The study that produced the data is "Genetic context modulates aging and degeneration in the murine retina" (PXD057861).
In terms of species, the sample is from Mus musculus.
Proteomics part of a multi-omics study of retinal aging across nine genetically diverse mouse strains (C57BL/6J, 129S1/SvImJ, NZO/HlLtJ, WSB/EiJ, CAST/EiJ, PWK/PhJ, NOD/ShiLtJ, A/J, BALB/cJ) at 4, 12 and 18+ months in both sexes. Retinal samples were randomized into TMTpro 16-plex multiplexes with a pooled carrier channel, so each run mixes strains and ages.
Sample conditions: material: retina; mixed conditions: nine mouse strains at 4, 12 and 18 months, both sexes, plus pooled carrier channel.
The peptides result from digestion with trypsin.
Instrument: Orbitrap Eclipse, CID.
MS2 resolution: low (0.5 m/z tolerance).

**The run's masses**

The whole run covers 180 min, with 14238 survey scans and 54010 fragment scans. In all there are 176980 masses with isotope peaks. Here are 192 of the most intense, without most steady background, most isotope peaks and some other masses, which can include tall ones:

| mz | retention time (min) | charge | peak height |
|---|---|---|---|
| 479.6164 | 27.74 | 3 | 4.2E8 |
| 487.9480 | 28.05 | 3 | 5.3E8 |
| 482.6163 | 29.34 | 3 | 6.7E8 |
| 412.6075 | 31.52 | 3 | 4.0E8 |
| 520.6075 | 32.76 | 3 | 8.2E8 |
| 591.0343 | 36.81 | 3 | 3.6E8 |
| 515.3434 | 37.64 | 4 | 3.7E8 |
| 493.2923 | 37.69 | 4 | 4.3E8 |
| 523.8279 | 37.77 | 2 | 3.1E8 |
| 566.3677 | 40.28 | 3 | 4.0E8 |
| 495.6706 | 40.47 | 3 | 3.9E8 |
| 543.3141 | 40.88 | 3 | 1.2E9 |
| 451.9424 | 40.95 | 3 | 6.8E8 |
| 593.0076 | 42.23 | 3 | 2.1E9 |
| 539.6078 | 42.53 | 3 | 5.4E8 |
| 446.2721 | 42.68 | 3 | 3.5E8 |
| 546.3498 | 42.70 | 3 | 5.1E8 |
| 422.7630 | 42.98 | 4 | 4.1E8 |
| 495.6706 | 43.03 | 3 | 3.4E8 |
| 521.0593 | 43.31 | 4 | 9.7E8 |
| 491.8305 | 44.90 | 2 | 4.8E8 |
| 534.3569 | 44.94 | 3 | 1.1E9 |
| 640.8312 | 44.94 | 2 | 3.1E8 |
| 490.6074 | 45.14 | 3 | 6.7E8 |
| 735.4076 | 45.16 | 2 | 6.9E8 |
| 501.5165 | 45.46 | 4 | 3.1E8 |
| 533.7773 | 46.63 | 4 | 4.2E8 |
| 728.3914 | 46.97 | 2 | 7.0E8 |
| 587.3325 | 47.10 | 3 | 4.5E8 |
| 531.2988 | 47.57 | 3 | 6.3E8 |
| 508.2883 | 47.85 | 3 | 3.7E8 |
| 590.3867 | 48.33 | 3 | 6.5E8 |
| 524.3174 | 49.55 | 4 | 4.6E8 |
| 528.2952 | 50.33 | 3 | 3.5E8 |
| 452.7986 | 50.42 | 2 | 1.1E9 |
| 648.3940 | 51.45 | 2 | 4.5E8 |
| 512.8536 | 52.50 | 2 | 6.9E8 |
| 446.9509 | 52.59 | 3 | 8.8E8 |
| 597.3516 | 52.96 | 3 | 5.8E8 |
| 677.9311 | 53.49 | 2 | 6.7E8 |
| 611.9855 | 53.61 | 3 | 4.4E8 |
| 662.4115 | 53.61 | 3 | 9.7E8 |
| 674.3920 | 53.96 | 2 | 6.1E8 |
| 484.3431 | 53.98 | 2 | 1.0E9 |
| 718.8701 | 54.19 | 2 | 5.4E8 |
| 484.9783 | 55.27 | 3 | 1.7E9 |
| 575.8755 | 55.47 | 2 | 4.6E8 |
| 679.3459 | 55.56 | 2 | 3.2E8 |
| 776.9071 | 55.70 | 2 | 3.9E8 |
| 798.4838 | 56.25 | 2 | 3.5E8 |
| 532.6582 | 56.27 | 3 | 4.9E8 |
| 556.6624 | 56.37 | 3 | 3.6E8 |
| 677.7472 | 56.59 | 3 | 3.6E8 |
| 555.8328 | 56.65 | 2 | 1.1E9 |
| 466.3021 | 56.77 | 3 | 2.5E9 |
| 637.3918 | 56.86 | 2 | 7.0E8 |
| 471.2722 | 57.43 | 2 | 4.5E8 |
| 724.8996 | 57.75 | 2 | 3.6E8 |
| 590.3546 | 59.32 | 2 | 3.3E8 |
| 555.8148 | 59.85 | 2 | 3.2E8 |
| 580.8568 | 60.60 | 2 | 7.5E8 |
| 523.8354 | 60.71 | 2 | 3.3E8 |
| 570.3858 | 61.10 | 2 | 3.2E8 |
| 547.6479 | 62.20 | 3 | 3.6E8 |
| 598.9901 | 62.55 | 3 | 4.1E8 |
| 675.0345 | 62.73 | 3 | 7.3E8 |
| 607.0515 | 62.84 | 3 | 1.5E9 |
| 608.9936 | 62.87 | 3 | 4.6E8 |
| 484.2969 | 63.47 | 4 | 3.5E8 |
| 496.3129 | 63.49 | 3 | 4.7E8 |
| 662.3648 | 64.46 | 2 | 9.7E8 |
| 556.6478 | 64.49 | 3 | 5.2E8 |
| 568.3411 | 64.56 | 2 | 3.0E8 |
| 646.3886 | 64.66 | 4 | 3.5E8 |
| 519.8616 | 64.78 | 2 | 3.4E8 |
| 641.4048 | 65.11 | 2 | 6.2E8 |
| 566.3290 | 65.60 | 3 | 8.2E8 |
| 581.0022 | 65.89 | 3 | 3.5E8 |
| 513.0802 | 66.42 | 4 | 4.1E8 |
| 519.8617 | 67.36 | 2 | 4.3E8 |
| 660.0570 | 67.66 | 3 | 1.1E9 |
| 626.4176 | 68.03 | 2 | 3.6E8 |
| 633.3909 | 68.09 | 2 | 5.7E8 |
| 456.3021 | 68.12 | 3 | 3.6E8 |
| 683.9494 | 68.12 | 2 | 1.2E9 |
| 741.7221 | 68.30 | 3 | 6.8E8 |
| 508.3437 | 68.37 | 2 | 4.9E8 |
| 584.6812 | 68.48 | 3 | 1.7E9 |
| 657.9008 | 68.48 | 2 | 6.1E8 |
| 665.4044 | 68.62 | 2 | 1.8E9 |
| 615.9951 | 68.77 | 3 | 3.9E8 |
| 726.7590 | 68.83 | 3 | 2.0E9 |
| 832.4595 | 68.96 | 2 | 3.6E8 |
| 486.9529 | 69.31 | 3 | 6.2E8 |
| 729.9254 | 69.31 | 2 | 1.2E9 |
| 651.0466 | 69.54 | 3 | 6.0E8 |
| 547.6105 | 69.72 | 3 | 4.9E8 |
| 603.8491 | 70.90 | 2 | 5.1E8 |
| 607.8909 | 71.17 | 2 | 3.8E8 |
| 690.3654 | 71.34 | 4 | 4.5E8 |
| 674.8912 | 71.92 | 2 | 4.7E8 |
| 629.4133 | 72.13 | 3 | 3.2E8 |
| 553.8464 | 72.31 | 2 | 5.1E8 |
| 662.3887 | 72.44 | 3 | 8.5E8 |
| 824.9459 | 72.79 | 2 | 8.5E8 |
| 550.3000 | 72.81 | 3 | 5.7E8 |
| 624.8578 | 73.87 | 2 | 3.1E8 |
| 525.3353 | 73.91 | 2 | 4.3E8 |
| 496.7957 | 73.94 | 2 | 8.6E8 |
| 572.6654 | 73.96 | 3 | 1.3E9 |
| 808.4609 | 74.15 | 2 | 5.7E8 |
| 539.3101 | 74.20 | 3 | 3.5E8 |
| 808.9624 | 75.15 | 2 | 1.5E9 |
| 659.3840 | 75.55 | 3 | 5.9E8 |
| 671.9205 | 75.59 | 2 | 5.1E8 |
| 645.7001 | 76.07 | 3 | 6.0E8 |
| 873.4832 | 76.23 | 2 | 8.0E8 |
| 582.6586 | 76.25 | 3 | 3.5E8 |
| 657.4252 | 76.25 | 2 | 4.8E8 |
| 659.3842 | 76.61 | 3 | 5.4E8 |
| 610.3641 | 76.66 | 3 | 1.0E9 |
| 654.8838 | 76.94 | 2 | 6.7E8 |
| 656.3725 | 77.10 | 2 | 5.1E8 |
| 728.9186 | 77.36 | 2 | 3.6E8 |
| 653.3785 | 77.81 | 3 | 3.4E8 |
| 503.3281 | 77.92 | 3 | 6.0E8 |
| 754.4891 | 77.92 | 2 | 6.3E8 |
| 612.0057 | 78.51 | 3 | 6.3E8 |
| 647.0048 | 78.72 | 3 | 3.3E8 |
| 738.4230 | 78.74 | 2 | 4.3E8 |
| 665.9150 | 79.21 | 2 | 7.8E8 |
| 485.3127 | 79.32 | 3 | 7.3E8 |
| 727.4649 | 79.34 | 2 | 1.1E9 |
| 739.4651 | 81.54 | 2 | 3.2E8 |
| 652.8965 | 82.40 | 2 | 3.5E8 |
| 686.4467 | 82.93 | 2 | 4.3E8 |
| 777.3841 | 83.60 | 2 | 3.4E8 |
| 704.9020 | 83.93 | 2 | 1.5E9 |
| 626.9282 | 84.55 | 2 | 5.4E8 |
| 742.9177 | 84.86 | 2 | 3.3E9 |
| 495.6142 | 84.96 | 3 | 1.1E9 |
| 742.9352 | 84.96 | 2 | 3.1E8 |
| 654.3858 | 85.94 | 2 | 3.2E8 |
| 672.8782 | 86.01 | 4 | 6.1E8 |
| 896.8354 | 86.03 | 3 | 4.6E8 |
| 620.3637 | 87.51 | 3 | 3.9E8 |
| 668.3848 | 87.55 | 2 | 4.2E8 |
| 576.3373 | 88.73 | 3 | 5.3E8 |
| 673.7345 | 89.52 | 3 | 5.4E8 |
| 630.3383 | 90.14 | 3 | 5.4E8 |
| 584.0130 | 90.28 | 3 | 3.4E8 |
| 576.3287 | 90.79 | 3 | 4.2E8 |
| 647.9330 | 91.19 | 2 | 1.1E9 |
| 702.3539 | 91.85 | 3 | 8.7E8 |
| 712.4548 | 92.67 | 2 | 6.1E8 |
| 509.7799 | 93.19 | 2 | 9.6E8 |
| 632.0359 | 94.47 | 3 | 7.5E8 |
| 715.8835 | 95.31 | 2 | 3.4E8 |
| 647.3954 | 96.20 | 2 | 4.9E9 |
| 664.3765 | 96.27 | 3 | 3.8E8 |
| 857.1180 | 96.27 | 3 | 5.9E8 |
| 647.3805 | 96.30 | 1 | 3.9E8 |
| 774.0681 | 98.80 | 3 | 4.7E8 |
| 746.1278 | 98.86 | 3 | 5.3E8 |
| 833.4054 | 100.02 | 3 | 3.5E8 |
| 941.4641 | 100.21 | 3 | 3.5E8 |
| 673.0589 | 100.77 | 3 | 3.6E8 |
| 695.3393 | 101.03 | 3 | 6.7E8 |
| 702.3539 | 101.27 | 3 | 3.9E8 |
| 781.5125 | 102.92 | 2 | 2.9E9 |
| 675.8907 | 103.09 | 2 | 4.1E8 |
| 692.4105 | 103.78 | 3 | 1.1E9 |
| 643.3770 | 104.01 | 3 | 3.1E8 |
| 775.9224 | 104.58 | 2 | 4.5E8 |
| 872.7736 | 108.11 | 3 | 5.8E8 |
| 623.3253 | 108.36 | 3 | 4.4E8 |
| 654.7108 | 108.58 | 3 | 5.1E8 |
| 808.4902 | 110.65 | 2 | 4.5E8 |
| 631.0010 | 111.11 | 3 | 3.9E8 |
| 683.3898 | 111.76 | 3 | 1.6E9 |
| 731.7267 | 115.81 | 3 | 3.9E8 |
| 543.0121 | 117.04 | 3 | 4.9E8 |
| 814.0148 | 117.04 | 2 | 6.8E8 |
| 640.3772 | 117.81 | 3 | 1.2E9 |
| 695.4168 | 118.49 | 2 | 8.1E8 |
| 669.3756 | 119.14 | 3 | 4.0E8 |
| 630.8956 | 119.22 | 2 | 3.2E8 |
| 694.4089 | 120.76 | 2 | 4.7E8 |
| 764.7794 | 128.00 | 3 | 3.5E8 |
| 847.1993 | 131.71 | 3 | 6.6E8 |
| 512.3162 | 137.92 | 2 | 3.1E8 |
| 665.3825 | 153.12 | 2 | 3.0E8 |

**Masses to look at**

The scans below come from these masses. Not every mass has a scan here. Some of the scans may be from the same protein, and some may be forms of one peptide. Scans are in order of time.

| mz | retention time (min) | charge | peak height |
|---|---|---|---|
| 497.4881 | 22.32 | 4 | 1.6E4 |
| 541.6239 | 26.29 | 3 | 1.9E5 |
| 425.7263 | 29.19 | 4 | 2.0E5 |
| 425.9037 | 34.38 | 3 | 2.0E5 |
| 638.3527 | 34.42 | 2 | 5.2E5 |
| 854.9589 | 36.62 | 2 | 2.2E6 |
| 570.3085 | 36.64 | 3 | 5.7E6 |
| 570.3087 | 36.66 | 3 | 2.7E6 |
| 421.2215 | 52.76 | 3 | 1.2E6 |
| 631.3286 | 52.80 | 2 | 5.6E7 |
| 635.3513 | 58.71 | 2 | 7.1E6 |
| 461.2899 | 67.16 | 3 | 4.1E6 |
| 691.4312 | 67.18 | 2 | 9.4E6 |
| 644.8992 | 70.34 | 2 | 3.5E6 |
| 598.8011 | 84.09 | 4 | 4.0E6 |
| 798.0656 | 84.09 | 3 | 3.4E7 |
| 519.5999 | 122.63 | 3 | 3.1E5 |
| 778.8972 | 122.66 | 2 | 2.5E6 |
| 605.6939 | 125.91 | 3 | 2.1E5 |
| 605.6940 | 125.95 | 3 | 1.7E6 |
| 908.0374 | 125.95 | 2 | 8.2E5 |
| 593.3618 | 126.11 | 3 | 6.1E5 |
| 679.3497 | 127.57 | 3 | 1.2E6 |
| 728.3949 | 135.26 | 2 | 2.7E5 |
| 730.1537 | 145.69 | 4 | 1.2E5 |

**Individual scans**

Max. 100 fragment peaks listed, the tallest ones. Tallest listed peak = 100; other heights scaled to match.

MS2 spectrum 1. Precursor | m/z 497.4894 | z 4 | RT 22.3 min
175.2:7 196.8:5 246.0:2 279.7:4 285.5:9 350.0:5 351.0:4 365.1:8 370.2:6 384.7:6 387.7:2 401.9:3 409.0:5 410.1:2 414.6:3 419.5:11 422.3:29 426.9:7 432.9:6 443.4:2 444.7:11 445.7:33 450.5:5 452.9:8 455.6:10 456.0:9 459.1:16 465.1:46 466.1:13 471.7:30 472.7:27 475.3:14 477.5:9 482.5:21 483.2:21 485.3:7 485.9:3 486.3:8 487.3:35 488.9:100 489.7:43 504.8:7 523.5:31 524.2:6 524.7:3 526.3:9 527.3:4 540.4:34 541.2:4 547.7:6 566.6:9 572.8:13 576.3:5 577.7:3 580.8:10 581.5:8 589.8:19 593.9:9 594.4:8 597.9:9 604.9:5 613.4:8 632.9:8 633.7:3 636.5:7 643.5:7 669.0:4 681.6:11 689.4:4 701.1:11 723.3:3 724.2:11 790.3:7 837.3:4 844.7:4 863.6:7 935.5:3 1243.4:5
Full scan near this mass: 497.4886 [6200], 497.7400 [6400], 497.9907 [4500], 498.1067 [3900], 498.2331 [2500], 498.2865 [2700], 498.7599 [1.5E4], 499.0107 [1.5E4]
Explained peaks:
175.2	y1 +R
246.0	y2 +A
594.4	y5 +ANY
723.3	y6 +E
837.3	y7 +N
419.5	y7++
580.8	y10++ +DHA
471.7	b5++
540.4	b6++ +H
632.9	b8++ +AN
422.3	b8+++
488.9	b10+++ +EA
523.5	y9++ or y4
724.2	b10-H2O++ or b10-NH3++
Likeliest peptide: [+304.2071]-QHQEDHANEANYAR
Confidence: 99%

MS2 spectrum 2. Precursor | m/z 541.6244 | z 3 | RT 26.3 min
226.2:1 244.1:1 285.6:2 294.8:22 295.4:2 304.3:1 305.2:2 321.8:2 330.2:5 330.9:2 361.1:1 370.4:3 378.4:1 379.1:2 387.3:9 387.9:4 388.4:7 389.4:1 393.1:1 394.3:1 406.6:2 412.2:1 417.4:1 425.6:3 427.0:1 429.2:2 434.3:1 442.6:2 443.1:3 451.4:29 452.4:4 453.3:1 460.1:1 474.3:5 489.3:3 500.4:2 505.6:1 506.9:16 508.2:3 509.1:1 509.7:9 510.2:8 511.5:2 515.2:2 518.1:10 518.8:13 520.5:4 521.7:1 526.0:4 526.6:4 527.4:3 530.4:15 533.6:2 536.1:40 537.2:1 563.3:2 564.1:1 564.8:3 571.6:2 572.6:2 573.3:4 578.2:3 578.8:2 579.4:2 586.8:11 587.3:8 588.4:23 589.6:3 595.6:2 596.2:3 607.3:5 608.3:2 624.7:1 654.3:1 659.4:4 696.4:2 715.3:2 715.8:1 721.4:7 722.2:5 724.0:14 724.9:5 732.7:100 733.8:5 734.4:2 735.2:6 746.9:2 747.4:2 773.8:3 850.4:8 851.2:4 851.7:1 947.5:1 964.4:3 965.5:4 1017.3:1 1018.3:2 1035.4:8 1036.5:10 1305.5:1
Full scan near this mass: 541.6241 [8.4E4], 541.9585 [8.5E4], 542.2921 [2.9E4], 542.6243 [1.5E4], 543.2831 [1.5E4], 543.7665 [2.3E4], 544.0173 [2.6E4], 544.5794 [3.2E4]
Explained peaks:
451.4	y1 +K[+304.2071]
588.4	y2 +H
294.8	y2++
659.4	y3 +A
330.2	y3++
387.3	y4++ +N
607.3	b3 +[+304.2071]-AC[+57.0215]A
721.4	b4 +N
850.4	b5 +E
964.4	b6 +N
1035.4	b7 +A
586.8	b8++ +H
508.2	a2
509.7	b7-H2O++ or b7-NH3++
518.1	b7++ or b2-H2O
452.4	y1 isotope
589.6	y2 isotope
608.3	b3 isotope
Likeliest peptide: [+304.2071]-AC[+57.0215]ANENAHK[+304.2071]
Confidence: 99%

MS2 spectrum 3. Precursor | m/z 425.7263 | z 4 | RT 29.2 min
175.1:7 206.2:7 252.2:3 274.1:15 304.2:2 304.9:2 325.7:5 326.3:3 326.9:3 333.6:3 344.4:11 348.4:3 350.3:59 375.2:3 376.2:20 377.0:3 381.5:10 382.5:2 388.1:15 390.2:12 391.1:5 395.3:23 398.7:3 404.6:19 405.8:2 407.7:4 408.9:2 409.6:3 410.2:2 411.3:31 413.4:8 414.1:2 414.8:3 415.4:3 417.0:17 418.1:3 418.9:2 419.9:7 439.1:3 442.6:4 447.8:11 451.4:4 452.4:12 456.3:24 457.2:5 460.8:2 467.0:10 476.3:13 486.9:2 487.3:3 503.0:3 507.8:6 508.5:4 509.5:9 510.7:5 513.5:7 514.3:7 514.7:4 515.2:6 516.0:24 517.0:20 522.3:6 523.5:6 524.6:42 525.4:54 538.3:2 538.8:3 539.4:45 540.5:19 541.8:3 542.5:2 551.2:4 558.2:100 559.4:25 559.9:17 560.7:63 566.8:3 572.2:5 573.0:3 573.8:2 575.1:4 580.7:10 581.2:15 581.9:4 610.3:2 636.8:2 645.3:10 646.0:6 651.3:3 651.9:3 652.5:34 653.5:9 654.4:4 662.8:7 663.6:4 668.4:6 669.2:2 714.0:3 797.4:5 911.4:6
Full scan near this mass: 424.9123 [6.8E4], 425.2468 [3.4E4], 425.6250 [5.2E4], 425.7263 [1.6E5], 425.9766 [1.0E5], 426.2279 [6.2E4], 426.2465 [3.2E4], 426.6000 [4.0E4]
Explained peaks:
175.1	y1 +R
274.1	y2 +V
411.3	y3 +H
668.4	y5 +QE
797.4	y6 +E
911.4	y7 +N
456.3	y7++
524.6	y8++ +H
350.3	y8+++
388.1	y9+++ +L
376.2	b1 +[+304.2071]-A
539.4	b2 +Y
652.5	b3 +L
395.3	b4++ +H
452.4	b5++ +N
645.3	b8++ +EQE
509.5	b10+++ +HV
390.2	y6-H2O++
516.0	y8-H2O++
581.2	b7++ or y9++
377.0	b1 isotope
653.5	b3 isotope
669.2	y5 isotope
Likeliest peptide: [+304.2071]-AYLHNEQEHVR
Confidence: 99%

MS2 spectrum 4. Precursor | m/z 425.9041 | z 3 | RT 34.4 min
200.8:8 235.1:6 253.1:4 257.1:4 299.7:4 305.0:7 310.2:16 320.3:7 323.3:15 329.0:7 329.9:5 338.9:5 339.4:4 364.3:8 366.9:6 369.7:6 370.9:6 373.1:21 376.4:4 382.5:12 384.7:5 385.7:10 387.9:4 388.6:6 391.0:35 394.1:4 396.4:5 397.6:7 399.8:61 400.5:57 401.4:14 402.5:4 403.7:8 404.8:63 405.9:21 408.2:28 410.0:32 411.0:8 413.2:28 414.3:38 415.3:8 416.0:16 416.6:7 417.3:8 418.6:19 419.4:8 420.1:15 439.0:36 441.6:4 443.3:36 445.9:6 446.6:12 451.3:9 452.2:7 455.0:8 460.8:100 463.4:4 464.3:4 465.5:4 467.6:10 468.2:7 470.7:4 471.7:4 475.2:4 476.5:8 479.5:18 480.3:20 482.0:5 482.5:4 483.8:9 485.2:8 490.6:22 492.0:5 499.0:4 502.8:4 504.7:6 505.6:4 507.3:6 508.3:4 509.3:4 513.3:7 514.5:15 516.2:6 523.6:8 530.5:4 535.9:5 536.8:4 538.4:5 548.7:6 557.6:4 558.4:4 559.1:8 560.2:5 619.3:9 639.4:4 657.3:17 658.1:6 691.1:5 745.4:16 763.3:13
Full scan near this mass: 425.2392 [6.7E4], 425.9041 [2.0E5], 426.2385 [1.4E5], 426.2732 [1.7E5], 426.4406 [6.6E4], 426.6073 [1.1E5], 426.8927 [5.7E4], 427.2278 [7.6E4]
Explained peaks:
400.5	y3 +PQR
657.3	y6 +GSL
619.3	b3 +[+304.2071]-NAE
763.3	b5 +GS
382.5	b5++
439.0	b6++ +L
401.4	y3 isotope
658.1	y6 isotope
Likeliest peptide: [+304.2071]-NAEGSLPQR
Confidence: 90%

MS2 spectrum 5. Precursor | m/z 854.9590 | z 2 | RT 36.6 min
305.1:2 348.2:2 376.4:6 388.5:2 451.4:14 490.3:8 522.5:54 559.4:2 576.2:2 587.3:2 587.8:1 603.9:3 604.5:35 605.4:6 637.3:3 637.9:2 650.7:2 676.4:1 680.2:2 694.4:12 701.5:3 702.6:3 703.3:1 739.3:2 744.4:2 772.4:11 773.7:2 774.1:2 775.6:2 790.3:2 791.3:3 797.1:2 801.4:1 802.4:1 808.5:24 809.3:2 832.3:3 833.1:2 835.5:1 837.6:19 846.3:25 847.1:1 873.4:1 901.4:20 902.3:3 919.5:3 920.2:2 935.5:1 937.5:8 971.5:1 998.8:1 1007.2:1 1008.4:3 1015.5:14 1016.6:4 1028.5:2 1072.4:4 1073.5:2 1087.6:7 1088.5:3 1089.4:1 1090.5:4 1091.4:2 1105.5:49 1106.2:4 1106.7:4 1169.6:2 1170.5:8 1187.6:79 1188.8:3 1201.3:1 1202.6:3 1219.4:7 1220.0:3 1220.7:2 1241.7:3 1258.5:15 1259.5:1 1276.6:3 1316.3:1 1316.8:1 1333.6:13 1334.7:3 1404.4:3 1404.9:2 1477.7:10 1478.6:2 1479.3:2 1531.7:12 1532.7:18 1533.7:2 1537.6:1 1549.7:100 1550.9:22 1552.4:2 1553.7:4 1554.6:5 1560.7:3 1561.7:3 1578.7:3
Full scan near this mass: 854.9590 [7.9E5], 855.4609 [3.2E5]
Explained peaks:
451.4	y1 +K[+304.2071]
522.5	y2 +A
637.3	y3 +D
694.4	y4 +G
808.5	y5 +N
937.5	y6 +E
1008.4	y7 +A
1105.5	y8 +P
1333.6	y10 +NN
376.4	b1 +[+304.2071]-A
490.3	b2 +N
604.5	b3 +N
701.5	b4 +P
772.4	b5 +A
901.4	b6 +E
1015.5	b7 +N
1072.4	b8 +G
1187.6	b9 +D
1258.5	b10 +A
790.3	y5-H2O
919.5	y6-H2O
1087.6	y8-H2O
1202.6	y9-NH3
1170.5	b9-NH3
1241.7	b10-NH3
576.2	a3
846.3	precursor-H2O++
605.4	b3 isotope
902.3	b6 isotope
1016.6	b7 isotope
1073.5	b8 isotope
1259.5	b10 isotope
1334.7	y10 isotope
Likeliest peptide: [+304.2071]-ANNPAENGDAK[+304.2071]
Confidence: 99%

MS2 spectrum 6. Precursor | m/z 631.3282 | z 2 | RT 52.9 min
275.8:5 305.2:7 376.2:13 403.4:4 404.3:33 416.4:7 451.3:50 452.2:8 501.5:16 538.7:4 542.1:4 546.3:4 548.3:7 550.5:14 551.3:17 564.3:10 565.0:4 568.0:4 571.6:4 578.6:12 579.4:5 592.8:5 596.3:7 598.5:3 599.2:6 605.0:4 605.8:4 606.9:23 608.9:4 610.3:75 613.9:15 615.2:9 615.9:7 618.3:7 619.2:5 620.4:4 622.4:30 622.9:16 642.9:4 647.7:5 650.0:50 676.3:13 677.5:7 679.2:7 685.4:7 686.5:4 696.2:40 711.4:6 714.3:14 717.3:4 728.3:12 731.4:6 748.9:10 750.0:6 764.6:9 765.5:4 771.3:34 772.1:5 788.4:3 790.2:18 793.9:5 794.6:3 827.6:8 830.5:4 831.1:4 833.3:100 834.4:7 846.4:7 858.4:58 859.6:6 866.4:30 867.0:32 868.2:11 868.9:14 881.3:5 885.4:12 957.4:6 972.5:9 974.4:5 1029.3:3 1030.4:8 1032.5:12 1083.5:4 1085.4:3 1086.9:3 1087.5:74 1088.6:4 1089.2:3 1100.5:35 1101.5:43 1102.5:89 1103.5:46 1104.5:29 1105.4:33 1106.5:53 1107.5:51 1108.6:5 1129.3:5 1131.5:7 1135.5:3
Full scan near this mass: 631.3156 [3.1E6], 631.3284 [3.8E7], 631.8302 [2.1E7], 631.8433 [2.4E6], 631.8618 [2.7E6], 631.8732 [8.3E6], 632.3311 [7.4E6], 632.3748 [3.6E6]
Explained peaks:
548.3	y5
711.4	y6 +Y
858.4	y7 +F
404.3	b1 +[+304.2071]-V
551.3	b2 +F
714.3	b3 +Y
771.3	b4 +G
885.4	b5 +N
972.5	b6 +S
1087.5	b7 +D
376.2	a1
622.4	precursor-H2O++
772.1	b4 isotope
859.6	y7 isotope
1088.6	b7 isotope
Likeliest peptide: [+304.2071]-VFYGNSDR
Confidence: 99%

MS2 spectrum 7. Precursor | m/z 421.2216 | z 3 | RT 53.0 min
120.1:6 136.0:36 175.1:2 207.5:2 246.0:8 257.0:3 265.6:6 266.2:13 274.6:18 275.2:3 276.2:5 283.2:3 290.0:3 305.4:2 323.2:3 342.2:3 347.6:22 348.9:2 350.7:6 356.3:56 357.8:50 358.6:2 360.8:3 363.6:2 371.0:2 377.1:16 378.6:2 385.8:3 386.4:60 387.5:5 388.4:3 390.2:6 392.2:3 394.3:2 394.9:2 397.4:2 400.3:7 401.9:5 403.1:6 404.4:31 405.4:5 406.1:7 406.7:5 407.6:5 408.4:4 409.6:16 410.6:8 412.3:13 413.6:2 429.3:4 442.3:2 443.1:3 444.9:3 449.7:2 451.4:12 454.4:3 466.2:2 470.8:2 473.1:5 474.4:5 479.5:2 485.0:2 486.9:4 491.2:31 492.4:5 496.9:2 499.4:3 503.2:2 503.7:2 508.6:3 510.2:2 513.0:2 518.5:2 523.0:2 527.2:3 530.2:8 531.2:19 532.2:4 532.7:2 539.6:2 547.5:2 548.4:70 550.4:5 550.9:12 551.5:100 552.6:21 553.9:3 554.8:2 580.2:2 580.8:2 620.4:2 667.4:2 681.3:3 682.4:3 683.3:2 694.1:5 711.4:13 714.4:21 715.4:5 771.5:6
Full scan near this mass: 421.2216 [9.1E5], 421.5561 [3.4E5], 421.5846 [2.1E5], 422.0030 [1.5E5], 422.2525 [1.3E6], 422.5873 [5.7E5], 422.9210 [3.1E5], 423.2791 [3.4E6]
Same neutral mass as scan 6, at another charge and at about the same time. Recurring here: scan 6's b1, b2, b3, b4, y5 and y6.
Explained peaks:
175.1	y1 +R
377.1	y3 +SD
491.2	y4 +N
548.4	y5 +G
274.6	y5++
711.4	y6 +Y
356.3	y6++
404.4	b1 +[+304.2071]-V
551.5	b2 +F
714.4	b3 +Y
357.8	b3++
771.5	b4 +G
386.4	b4++
530.2	y5-H2O
531.2	y5-NH3
120.1	imm F
136.0	imm Y
405.4	b1 isotope
492.4	y4 isotope
532.2	y5-NH3 isotope
552.6	b2 isotope
715.4	b3 isotope
Likeliest peptide: [+304.2071]-VFYGNSDR
Confidence: 99%

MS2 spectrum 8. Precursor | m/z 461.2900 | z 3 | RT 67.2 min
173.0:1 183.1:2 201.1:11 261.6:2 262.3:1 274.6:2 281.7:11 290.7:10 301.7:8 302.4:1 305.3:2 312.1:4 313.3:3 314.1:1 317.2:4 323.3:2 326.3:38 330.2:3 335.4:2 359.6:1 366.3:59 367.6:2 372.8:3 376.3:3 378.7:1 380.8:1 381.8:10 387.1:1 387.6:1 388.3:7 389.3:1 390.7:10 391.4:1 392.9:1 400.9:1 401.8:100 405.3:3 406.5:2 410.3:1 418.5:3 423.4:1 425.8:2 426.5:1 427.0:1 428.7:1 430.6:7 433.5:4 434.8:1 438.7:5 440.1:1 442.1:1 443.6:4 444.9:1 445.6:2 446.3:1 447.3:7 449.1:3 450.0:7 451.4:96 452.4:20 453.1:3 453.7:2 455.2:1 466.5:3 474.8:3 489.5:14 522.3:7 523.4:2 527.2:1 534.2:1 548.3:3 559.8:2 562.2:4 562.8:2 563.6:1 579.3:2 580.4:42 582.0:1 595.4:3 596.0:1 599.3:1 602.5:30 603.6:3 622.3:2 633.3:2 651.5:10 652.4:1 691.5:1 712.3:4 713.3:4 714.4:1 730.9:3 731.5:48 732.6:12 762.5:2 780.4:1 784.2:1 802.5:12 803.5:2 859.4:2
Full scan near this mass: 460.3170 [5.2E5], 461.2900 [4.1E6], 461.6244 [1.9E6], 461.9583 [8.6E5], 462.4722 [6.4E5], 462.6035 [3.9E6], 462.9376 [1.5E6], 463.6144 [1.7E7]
Explained peaks:
451.4	y1 +K[+304.2071]
580.4	y2 +E
290.7	y2++
651.5	y3 +A
326.3	y3++
390.7	y4++ +E
447.3	y5++ +I
376.3	b1 +[+304.2071]-A
489.5	b2 +L
602.5	b3 +I
731.5	b4 +E
366.3	b4++
802.5	b5 +A
401.8	b5++
466.5	b6++ +E
381.8	y4-H2O++
452.4	y1 isotope
603.6	b3 isotope
652.4	y3 isotope
732.6	b4 isotope
803.5	b5 isotope
Likeliest peptide: [+304.2071]-ALIEAEK[+304.2071]
Confidence: 98%

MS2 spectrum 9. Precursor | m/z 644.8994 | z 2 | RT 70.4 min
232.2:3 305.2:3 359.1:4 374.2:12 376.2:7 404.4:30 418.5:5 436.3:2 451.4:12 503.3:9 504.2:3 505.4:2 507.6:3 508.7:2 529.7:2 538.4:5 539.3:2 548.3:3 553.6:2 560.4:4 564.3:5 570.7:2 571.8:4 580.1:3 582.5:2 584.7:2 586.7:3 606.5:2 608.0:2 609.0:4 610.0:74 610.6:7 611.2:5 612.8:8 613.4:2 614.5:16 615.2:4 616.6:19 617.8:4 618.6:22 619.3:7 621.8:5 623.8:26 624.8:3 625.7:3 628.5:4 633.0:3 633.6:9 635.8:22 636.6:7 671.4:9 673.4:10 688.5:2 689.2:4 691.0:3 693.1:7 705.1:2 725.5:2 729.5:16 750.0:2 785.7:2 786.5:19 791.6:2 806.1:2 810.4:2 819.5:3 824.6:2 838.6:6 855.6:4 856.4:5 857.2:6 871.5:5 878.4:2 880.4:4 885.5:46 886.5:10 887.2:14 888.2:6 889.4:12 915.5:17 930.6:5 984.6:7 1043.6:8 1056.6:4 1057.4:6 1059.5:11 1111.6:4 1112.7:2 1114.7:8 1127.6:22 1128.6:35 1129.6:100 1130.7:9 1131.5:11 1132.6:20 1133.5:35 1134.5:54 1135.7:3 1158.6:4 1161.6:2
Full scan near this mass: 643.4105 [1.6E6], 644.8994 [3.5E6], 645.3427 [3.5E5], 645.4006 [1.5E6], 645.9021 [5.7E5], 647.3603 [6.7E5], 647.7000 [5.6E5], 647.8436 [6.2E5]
Explained peaks:
374.2	y3 +QAR
560.4	y5 +GE
673.4	y6 +I
885.5	y8 +VL
404.4	b1 +[+304.2071]-V
616.6	b3 +VL
729.5	b4 +I
915.5	b6 +GE
1043.6	b7 +Q
1114.7	b8 +A
376.2	a1
503.3	b2 or y4
786.5	y7 or b5
635.8	precursor-H2O++
886.5	y8 isotope
Likeliest peptide: [+304.2071]-VVLIGEQAR
Confidence: 99%

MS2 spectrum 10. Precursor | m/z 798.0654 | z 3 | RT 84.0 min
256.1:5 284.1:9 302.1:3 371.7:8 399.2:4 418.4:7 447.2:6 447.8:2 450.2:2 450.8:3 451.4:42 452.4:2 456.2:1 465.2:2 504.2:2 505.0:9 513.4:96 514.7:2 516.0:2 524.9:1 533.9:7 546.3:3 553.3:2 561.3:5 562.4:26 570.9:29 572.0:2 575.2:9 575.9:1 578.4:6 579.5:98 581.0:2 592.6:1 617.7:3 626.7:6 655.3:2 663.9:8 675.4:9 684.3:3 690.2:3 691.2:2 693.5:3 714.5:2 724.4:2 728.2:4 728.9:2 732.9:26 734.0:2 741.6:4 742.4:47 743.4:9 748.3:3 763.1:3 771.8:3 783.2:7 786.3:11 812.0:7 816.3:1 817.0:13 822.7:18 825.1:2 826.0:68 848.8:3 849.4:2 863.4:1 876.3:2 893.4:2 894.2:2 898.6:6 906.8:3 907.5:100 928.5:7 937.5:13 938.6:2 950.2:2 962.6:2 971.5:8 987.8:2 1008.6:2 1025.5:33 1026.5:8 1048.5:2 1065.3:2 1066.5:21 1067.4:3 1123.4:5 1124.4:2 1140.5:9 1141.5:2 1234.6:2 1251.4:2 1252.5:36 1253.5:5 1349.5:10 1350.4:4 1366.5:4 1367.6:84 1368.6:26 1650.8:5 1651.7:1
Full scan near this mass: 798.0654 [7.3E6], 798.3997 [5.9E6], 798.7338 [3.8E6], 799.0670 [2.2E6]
Explained peaks:
451.4	y1 +K[+304.2071]
579.5	y2 +Q
742.4	y3 +Y
371.7	y3++
928.5	y4 +W
1025.5	y5 +P
513.4	y5++
1140.5	y6 +D
570.9	y6++
663.9	y8++ +GE
728.2	y9++ +E
786.3	y10++ +D
418.4	b1 +[+304.2071]-L
693.5	b4 +SST
822.7	b5 +E
937.5	b6 +D
1066.5	b7 +E
533.9	b7++
1123.4	b8 +G
1252.5	b9 +E
1367.6	b10 +D
684.3	b10++
732.9	b11++ +P
1650.8	b12 +W
826.0	b12++
907.5	b13++ +Y
971.5	b14++ +Q
561.3	y2-H2O
617.7	b9-H2O++
1349.5	b10-H2O
817.0	b12-H2O++
898.6	b13-H2O++
962.6	b14-H2O++
562.4	b8++ or y2-NH3
675.4	b4-H2O or b10-H2O++
452.4	y1 isotope
743.4	y3 isotope
938.6	b6 isotope
1026.5	y5 isotope
1067.4	b7 isotope
1124.4	b8 isotope
1141.5	y6 isotope
1253.5	b9 isotope
1350.4	b10-H2O isotope
1368.6	b10 isotope
1651.7	b12 isotope
Likeliest peptide: [+304.2071]-LSSTEDEGEDPWYQK[+304.2071]
Confidence: 99%

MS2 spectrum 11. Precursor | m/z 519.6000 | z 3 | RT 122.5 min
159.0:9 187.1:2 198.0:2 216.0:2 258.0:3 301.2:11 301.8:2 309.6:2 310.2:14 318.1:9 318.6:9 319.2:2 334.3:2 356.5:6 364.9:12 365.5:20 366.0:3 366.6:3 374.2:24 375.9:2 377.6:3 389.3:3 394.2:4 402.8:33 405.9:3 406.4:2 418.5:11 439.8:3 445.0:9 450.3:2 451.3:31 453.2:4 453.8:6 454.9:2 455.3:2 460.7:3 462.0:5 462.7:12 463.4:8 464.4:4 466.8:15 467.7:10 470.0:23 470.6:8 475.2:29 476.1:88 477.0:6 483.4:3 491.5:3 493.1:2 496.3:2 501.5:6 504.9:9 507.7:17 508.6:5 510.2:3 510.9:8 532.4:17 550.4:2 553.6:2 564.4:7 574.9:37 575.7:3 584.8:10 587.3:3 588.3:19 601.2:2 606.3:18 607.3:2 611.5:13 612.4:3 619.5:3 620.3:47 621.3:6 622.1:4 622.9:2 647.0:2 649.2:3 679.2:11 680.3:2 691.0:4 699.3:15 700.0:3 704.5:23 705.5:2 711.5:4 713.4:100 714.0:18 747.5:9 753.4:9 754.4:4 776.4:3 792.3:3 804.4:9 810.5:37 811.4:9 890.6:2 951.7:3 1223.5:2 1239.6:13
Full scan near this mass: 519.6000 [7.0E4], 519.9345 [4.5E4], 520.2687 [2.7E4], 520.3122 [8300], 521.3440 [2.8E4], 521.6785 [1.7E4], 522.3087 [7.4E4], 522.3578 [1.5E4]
Explained peaks:
389.3	y3 +AWL
606.3	y5 +GC[+57.0215]
753.4	y6 +F
810.5	y7 +G
418.5	b1 +[+304.2071]-L
532.4	b2 +N
619.5	b3 +S
747.5	b4 +Q
804.4	b5 +G
402.8	b5++
951.7	b6 +F
476.1	b6++
504.9	b7++ +G
584.8	b8++ +C[+57.0215]
1239.6	b9 +A
620.3	b9++
713.4	b10++ +W
611.5	b9-H2O++
704.5	b10-H2O++
607.3	y5 isotope
754.4	y6 isotope
811.4	y7 isotope
Likeliest peptide: [+304.2071]-LNSQGFGC[+57.0215]AWL
Confidence: 90%

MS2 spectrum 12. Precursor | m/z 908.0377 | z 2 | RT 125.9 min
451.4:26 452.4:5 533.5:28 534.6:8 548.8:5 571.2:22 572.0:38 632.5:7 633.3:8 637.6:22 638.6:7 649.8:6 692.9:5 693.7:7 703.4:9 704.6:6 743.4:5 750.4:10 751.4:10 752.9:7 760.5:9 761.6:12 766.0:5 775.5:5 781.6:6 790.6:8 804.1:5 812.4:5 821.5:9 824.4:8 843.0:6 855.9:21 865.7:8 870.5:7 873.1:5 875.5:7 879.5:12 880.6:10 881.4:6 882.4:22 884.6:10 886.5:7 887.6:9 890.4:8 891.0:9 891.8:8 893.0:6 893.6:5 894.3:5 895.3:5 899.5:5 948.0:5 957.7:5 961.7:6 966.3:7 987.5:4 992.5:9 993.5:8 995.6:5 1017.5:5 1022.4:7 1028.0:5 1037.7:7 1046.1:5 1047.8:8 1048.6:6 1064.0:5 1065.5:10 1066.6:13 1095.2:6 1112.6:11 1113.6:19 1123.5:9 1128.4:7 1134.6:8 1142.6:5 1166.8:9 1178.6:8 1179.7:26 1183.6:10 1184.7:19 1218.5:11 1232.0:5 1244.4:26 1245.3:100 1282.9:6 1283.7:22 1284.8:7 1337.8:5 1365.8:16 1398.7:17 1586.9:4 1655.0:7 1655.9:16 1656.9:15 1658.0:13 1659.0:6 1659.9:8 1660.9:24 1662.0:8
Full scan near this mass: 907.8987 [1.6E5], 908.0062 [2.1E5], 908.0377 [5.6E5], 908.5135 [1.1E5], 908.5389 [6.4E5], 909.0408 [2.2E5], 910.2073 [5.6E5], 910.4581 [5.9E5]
Explained peaks:
451.4	y1 +K[+304.2071]
637.6	y2 +W
750.4	y3 +L
821.5	y4 +A
1112.6	y7 +GFS
1183.6	y8 +A
1282.9	y9 +V
533.5	b2 +[+304.2071]-ID
632.5	b3 +V
703.4	b4 +A
760.5	b5 +G
1065.5	b8 +FSA
1178.6	b9 +L
1166.8	y8-NH3
1047.8	b8-H2O
452.4	y1 isotope
534.6	b2 isotope
638.6	y2 isotope
704.6	b4 isotope
1048.6	b8-H2O isotope
Likeliest peptide: [+304.2071]-IDVAGFSALWK[+304.2071]
Confidence: 99%

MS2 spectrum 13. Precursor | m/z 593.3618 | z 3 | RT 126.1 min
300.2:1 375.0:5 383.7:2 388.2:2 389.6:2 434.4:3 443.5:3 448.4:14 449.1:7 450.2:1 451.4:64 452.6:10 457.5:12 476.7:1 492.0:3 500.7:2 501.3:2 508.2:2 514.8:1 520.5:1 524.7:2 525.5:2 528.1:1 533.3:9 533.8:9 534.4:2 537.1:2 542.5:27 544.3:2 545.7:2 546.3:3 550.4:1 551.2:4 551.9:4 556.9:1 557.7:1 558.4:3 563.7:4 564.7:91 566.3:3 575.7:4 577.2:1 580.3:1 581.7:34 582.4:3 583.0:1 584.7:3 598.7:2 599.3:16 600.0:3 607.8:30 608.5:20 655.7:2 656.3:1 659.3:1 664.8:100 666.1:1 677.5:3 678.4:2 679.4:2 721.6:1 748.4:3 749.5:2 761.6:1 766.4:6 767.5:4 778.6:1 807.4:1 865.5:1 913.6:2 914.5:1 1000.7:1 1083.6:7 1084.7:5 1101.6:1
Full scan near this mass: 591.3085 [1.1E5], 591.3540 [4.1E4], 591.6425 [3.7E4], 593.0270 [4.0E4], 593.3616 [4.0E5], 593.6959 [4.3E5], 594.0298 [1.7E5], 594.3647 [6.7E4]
Explained peaks:
451.4	y1 +K[+304.2071]
564.7	y2 +L
677.5	y3 +L
679.4	b3 +[+304.2071]-FLN
766.4	b4 +S
913.6	b5 +F
457.5	b5++
664.8	b9++
434.4	y1-NH3
448.4	b5-H2O++
492.0	b6-H2O++
542.5	b7-H2O++
599.3	b8-H2O++ or y8-NH3++
607.8	y8++ or b8++
914.5	b5 isotope
Likeliest peptide: [+304.2071]-FLNSFSTLLK[+304.2071]
Confidence: 99%

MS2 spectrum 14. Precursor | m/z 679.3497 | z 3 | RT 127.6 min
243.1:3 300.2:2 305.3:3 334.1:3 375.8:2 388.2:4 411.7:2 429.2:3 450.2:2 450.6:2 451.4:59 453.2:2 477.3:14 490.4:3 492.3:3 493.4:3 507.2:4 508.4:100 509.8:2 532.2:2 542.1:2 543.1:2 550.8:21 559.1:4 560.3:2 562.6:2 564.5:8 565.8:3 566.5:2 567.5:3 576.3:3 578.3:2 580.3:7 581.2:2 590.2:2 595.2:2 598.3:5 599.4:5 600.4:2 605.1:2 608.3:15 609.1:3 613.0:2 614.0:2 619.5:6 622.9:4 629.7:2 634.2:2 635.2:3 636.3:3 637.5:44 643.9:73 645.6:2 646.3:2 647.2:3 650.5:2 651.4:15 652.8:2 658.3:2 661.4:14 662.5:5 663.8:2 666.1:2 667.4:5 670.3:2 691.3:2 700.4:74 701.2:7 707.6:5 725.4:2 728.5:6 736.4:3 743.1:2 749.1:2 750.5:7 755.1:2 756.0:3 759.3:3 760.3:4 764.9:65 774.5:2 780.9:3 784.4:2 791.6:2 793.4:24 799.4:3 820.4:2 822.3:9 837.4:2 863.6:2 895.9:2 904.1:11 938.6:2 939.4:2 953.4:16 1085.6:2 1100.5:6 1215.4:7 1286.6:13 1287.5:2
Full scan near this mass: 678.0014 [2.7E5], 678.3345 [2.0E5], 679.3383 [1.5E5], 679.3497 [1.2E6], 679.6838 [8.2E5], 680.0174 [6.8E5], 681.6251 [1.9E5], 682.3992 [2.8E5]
Explained peaks:
451.4	y1 +K[+304.2071]
508.4	y2 +G
637.5	y3 +E
750.5	y4 +L
822.3	b4
953.4	b5 +M
477.3	b5++
1100.5	b6 +F
550.8	b6++
1215.4	b7 +D
1286.6	b8 +A
643.9	b8++
700.4	b9++ +L
764.9	b10++ +E
793.4	b11++ +G
490.4	y2-H2O
608.3	b7++ or y8++
1287.5	b8 isotope
Likeliest peptide: [+304.2071]-C[+57.0215]LEDMFDALEGK[+304.2071]
Confidence: 99%

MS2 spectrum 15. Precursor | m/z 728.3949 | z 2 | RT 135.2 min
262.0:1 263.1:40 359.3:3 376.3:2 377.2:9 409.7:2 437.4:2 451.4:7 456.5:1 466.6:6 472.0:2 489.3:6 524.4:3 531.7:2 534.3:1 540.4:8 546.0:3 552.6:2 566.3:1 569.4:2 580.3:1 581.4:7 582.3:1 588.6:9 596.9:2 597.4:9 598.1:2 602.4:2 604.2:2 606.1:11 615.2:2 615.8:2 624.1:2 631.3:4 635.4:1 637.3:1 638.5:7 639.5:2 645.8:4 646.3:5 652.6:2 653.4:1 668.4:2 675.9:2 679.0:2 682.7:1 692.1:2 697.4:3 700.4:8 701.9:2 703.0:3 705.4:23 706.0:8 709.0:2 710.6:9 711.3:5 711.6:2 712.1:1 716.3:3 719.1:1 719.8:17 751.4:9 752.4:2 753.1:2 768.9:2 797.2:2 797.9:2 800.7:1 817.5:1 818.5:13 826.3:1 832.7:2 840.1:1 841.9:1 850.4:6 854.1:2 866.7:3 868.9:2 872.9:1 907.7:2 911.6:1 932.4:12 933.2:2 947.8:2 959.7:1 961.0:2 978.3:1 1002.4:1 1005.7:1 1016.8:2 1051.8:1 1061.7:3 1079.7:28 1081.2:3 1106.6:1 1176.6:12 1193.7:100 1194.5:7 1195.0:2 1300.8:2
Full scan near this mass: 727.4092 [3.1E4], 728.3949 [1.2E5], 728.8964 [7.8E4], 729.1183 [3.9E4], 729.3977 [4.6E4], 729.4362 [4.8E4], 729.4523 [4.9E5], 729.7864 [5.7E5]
Explained peaks:
263.1	y2 +PF
377.2	y3 +N
751.4	y6 +LNF
850.4	y7 +V
705.4	b4
818.5	b5 +L
1079.7	b7 +NF
1193.7	b8 +N
489.3	b2-H2O
1061.7	b7-H2O
1176.6	b8-NH3
932.4	b6 or y8-NH3
752.4	y6 isotope
Likeliest peptide: [+304.2071]-DSVVLNFNPF
Confidence: 99%

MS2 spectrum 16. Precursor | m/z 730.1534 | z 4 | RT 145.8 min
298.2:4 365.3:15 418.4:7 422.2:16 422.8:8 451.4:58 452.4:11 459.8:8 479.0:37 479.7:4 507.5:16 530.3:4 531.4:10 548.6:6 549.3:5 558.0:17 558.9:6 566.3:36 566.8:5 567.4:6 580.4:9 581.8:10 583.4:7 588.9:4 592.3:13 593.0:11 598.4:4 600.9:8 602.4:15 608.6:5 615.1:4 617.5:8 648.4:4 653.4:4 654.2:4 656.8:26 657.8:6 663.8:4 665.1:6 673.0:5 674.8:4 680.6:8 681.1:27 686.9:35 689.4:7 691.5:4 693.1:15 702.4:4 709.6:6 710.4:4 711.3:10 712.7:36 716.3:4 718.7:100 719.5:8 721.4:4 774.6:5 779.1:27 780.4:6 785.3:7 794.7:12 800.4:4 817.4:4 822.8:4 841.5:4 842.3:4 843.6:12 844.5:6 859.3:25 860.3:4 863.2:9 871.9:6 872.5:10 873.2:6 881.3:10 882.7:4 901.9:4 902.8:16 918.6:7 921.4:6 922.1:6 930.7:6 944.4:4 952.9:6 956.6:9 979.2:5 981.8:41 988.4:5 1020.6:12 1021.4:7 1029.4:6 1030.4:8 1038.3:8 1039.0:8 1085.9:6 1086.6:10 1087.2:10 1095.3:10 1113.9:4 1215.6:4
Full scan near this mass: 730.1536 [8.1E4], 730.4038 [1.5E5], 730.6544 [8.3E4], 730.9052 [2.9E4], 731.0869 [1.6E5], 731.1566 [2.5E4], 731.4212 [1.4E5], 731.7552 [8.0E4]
Explained peaks:
451.4	y1 +K[+304.2071]
566.3	y2 +D
365.3	y3++ +Y
794.7	y11++
859.3	y12++ +E
902.8	y13++ +S
952.9	y14++ +T
981.8	y15++ +G
1038.3	y16++ +L
418.4	b1 +[+304.2071]-L
531.4	b2 +L
602.4	b3 +A
843.6	b5 +QL
956.6	b6 +L
479.0	b6++
507.5	b7++ +G
558.0	b8++ +T
881.3	b14++
1095.3	b18++
656.8	b10-H2O++
779.1	b12-H2O++
452.4	y1 isotope
844.5	b5 isotope
Likeliest peptide: [+304.2071]-LLAQLLGTSEEDSVVDTIYDK[+304.2071]
Confidence: 99%

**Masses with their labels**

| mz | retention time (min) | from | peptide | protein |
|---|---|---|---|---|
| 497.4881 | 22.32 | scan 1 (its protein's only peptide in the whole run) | [+304.2071]-QHQEDHANEANYAR | Cacna1d (rests on one peptide) |
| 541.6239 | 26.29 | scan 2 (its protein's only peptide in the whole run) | [+304.2071]-AC[+57.0215]ANENAHK[+304.2071] | Fxr1 (rests on one peptide) |
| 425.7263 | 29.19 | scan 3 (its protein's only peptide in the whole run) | [+304.2071]-AYLHNEQEHVR | Lmtk2 (rests on one peptide) |
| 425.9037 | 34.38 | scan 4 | [+304.2071]-NAEGSLPQR | Gucy1a1 |
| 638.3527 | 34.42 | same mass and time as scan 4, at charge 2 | [+304.2071]-NAEGSLPQR | Gucy1a1 |
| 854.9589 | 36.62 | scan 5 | [+304.2071]-ANNPAENGDAK[+304.2071] | Hmgn2 |
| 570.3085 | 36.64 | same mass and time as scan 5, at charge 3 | [+304.2071]-ANNPAENGDAK[+304.2071] | Hmgn2 |
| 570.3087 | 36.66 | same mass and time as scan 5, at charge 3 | [+304.2071]-ANNPAENGDAK[+304.2071] | Hmgn2 |
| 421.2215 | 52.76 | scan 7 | [+304.2071]-VFYGNSDR | Rs1 |
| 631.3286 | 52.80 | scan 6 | [+304.2071]-VFYGNSDR | Rs1 |
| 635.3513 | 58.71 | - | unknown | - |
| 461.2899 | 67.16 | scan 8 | [+304.2071]-ALIEAEK[+304.2071] | Erlin2 (or a close relative) |
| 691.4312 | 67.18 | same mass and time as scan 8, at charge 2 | [+304.2071]-ALIEAEK[+304.2071] | Erlin2 (or a close relative) |
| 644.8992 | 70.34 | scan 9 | [+304.2071]-VVLIGEQAR | Gucy1a1 |
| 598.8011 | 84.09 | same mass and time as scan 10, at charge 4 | [+304.2071]-LSSTEDEGEDPWYQK[+304.2071] | Rs1 |
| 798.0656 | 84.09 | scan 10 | [+304.2071]-LSSTEDEGEDPWYQK[+304.2071] | Rs1 |
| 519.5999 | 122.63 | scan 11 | [+304.2071]-LNSQGFGC[+57.0215]AWL | Rs1 |
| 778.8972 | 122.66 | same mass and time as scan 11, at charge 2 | [+304.2071]-LNSQGFGC[+57.0215]AWL | Rs1 |
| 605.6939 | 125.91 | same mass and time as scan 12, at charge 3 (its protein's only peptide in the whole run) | [+304.2071]-IDVAGFSALWK[+304.2071] | Pef1 (rests on one peptide) |
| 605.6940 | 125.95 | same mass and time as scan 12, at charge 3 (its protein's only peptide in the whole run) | [+304.2071]-IDVAGFSALWK[+304.2071] | Pef1 (rests on one peptide) |
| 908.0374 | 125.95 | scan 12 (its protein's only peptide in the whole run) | [+304.2071]-IDVAGFSALWK[+304.2071] | Pef1 (rests on one peptide) |
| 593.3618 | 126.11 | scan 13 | [+304.2071]-FLNSFSTLLK[+304.2071] | Gucy1a1 |
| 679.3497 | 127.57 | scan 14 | [+304.2071]-C[+57.0215]LEDMFDALEGK[+304.2071] | Cpt2 |
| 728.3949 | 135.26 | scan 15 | [+304.2071]-DSVVLNFNPF | Cpt2 |
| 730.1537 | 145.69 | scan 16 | [+304.2071]-LLAQLLGTSEEDSVVDTIYDK[+304.2071] | Myg1 |

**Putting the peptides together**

- Scans 4, 9 and 13: 3 peptides of Guanylate cyclase soluble subunit alpha-1 (Gucy1a1, Q9ERL9). These scans cover residues 54-62, 162-171 and 412-420 of its 691 residues.
- Scans 6, 7, 10 and 11: 3 peptides of Retinoschisin (Rs1, Q9Z1L4). These scans cover residues 22-36, 103-113 and 175-182 of its 224 residues.
- Scans 14 and 15: 2 peptides of Carnitine O-palmitoyltransferase 2, mitochondrial (Cpt2, P52825). These scans cover residues 125-134 and 643-654 of its 658 residues.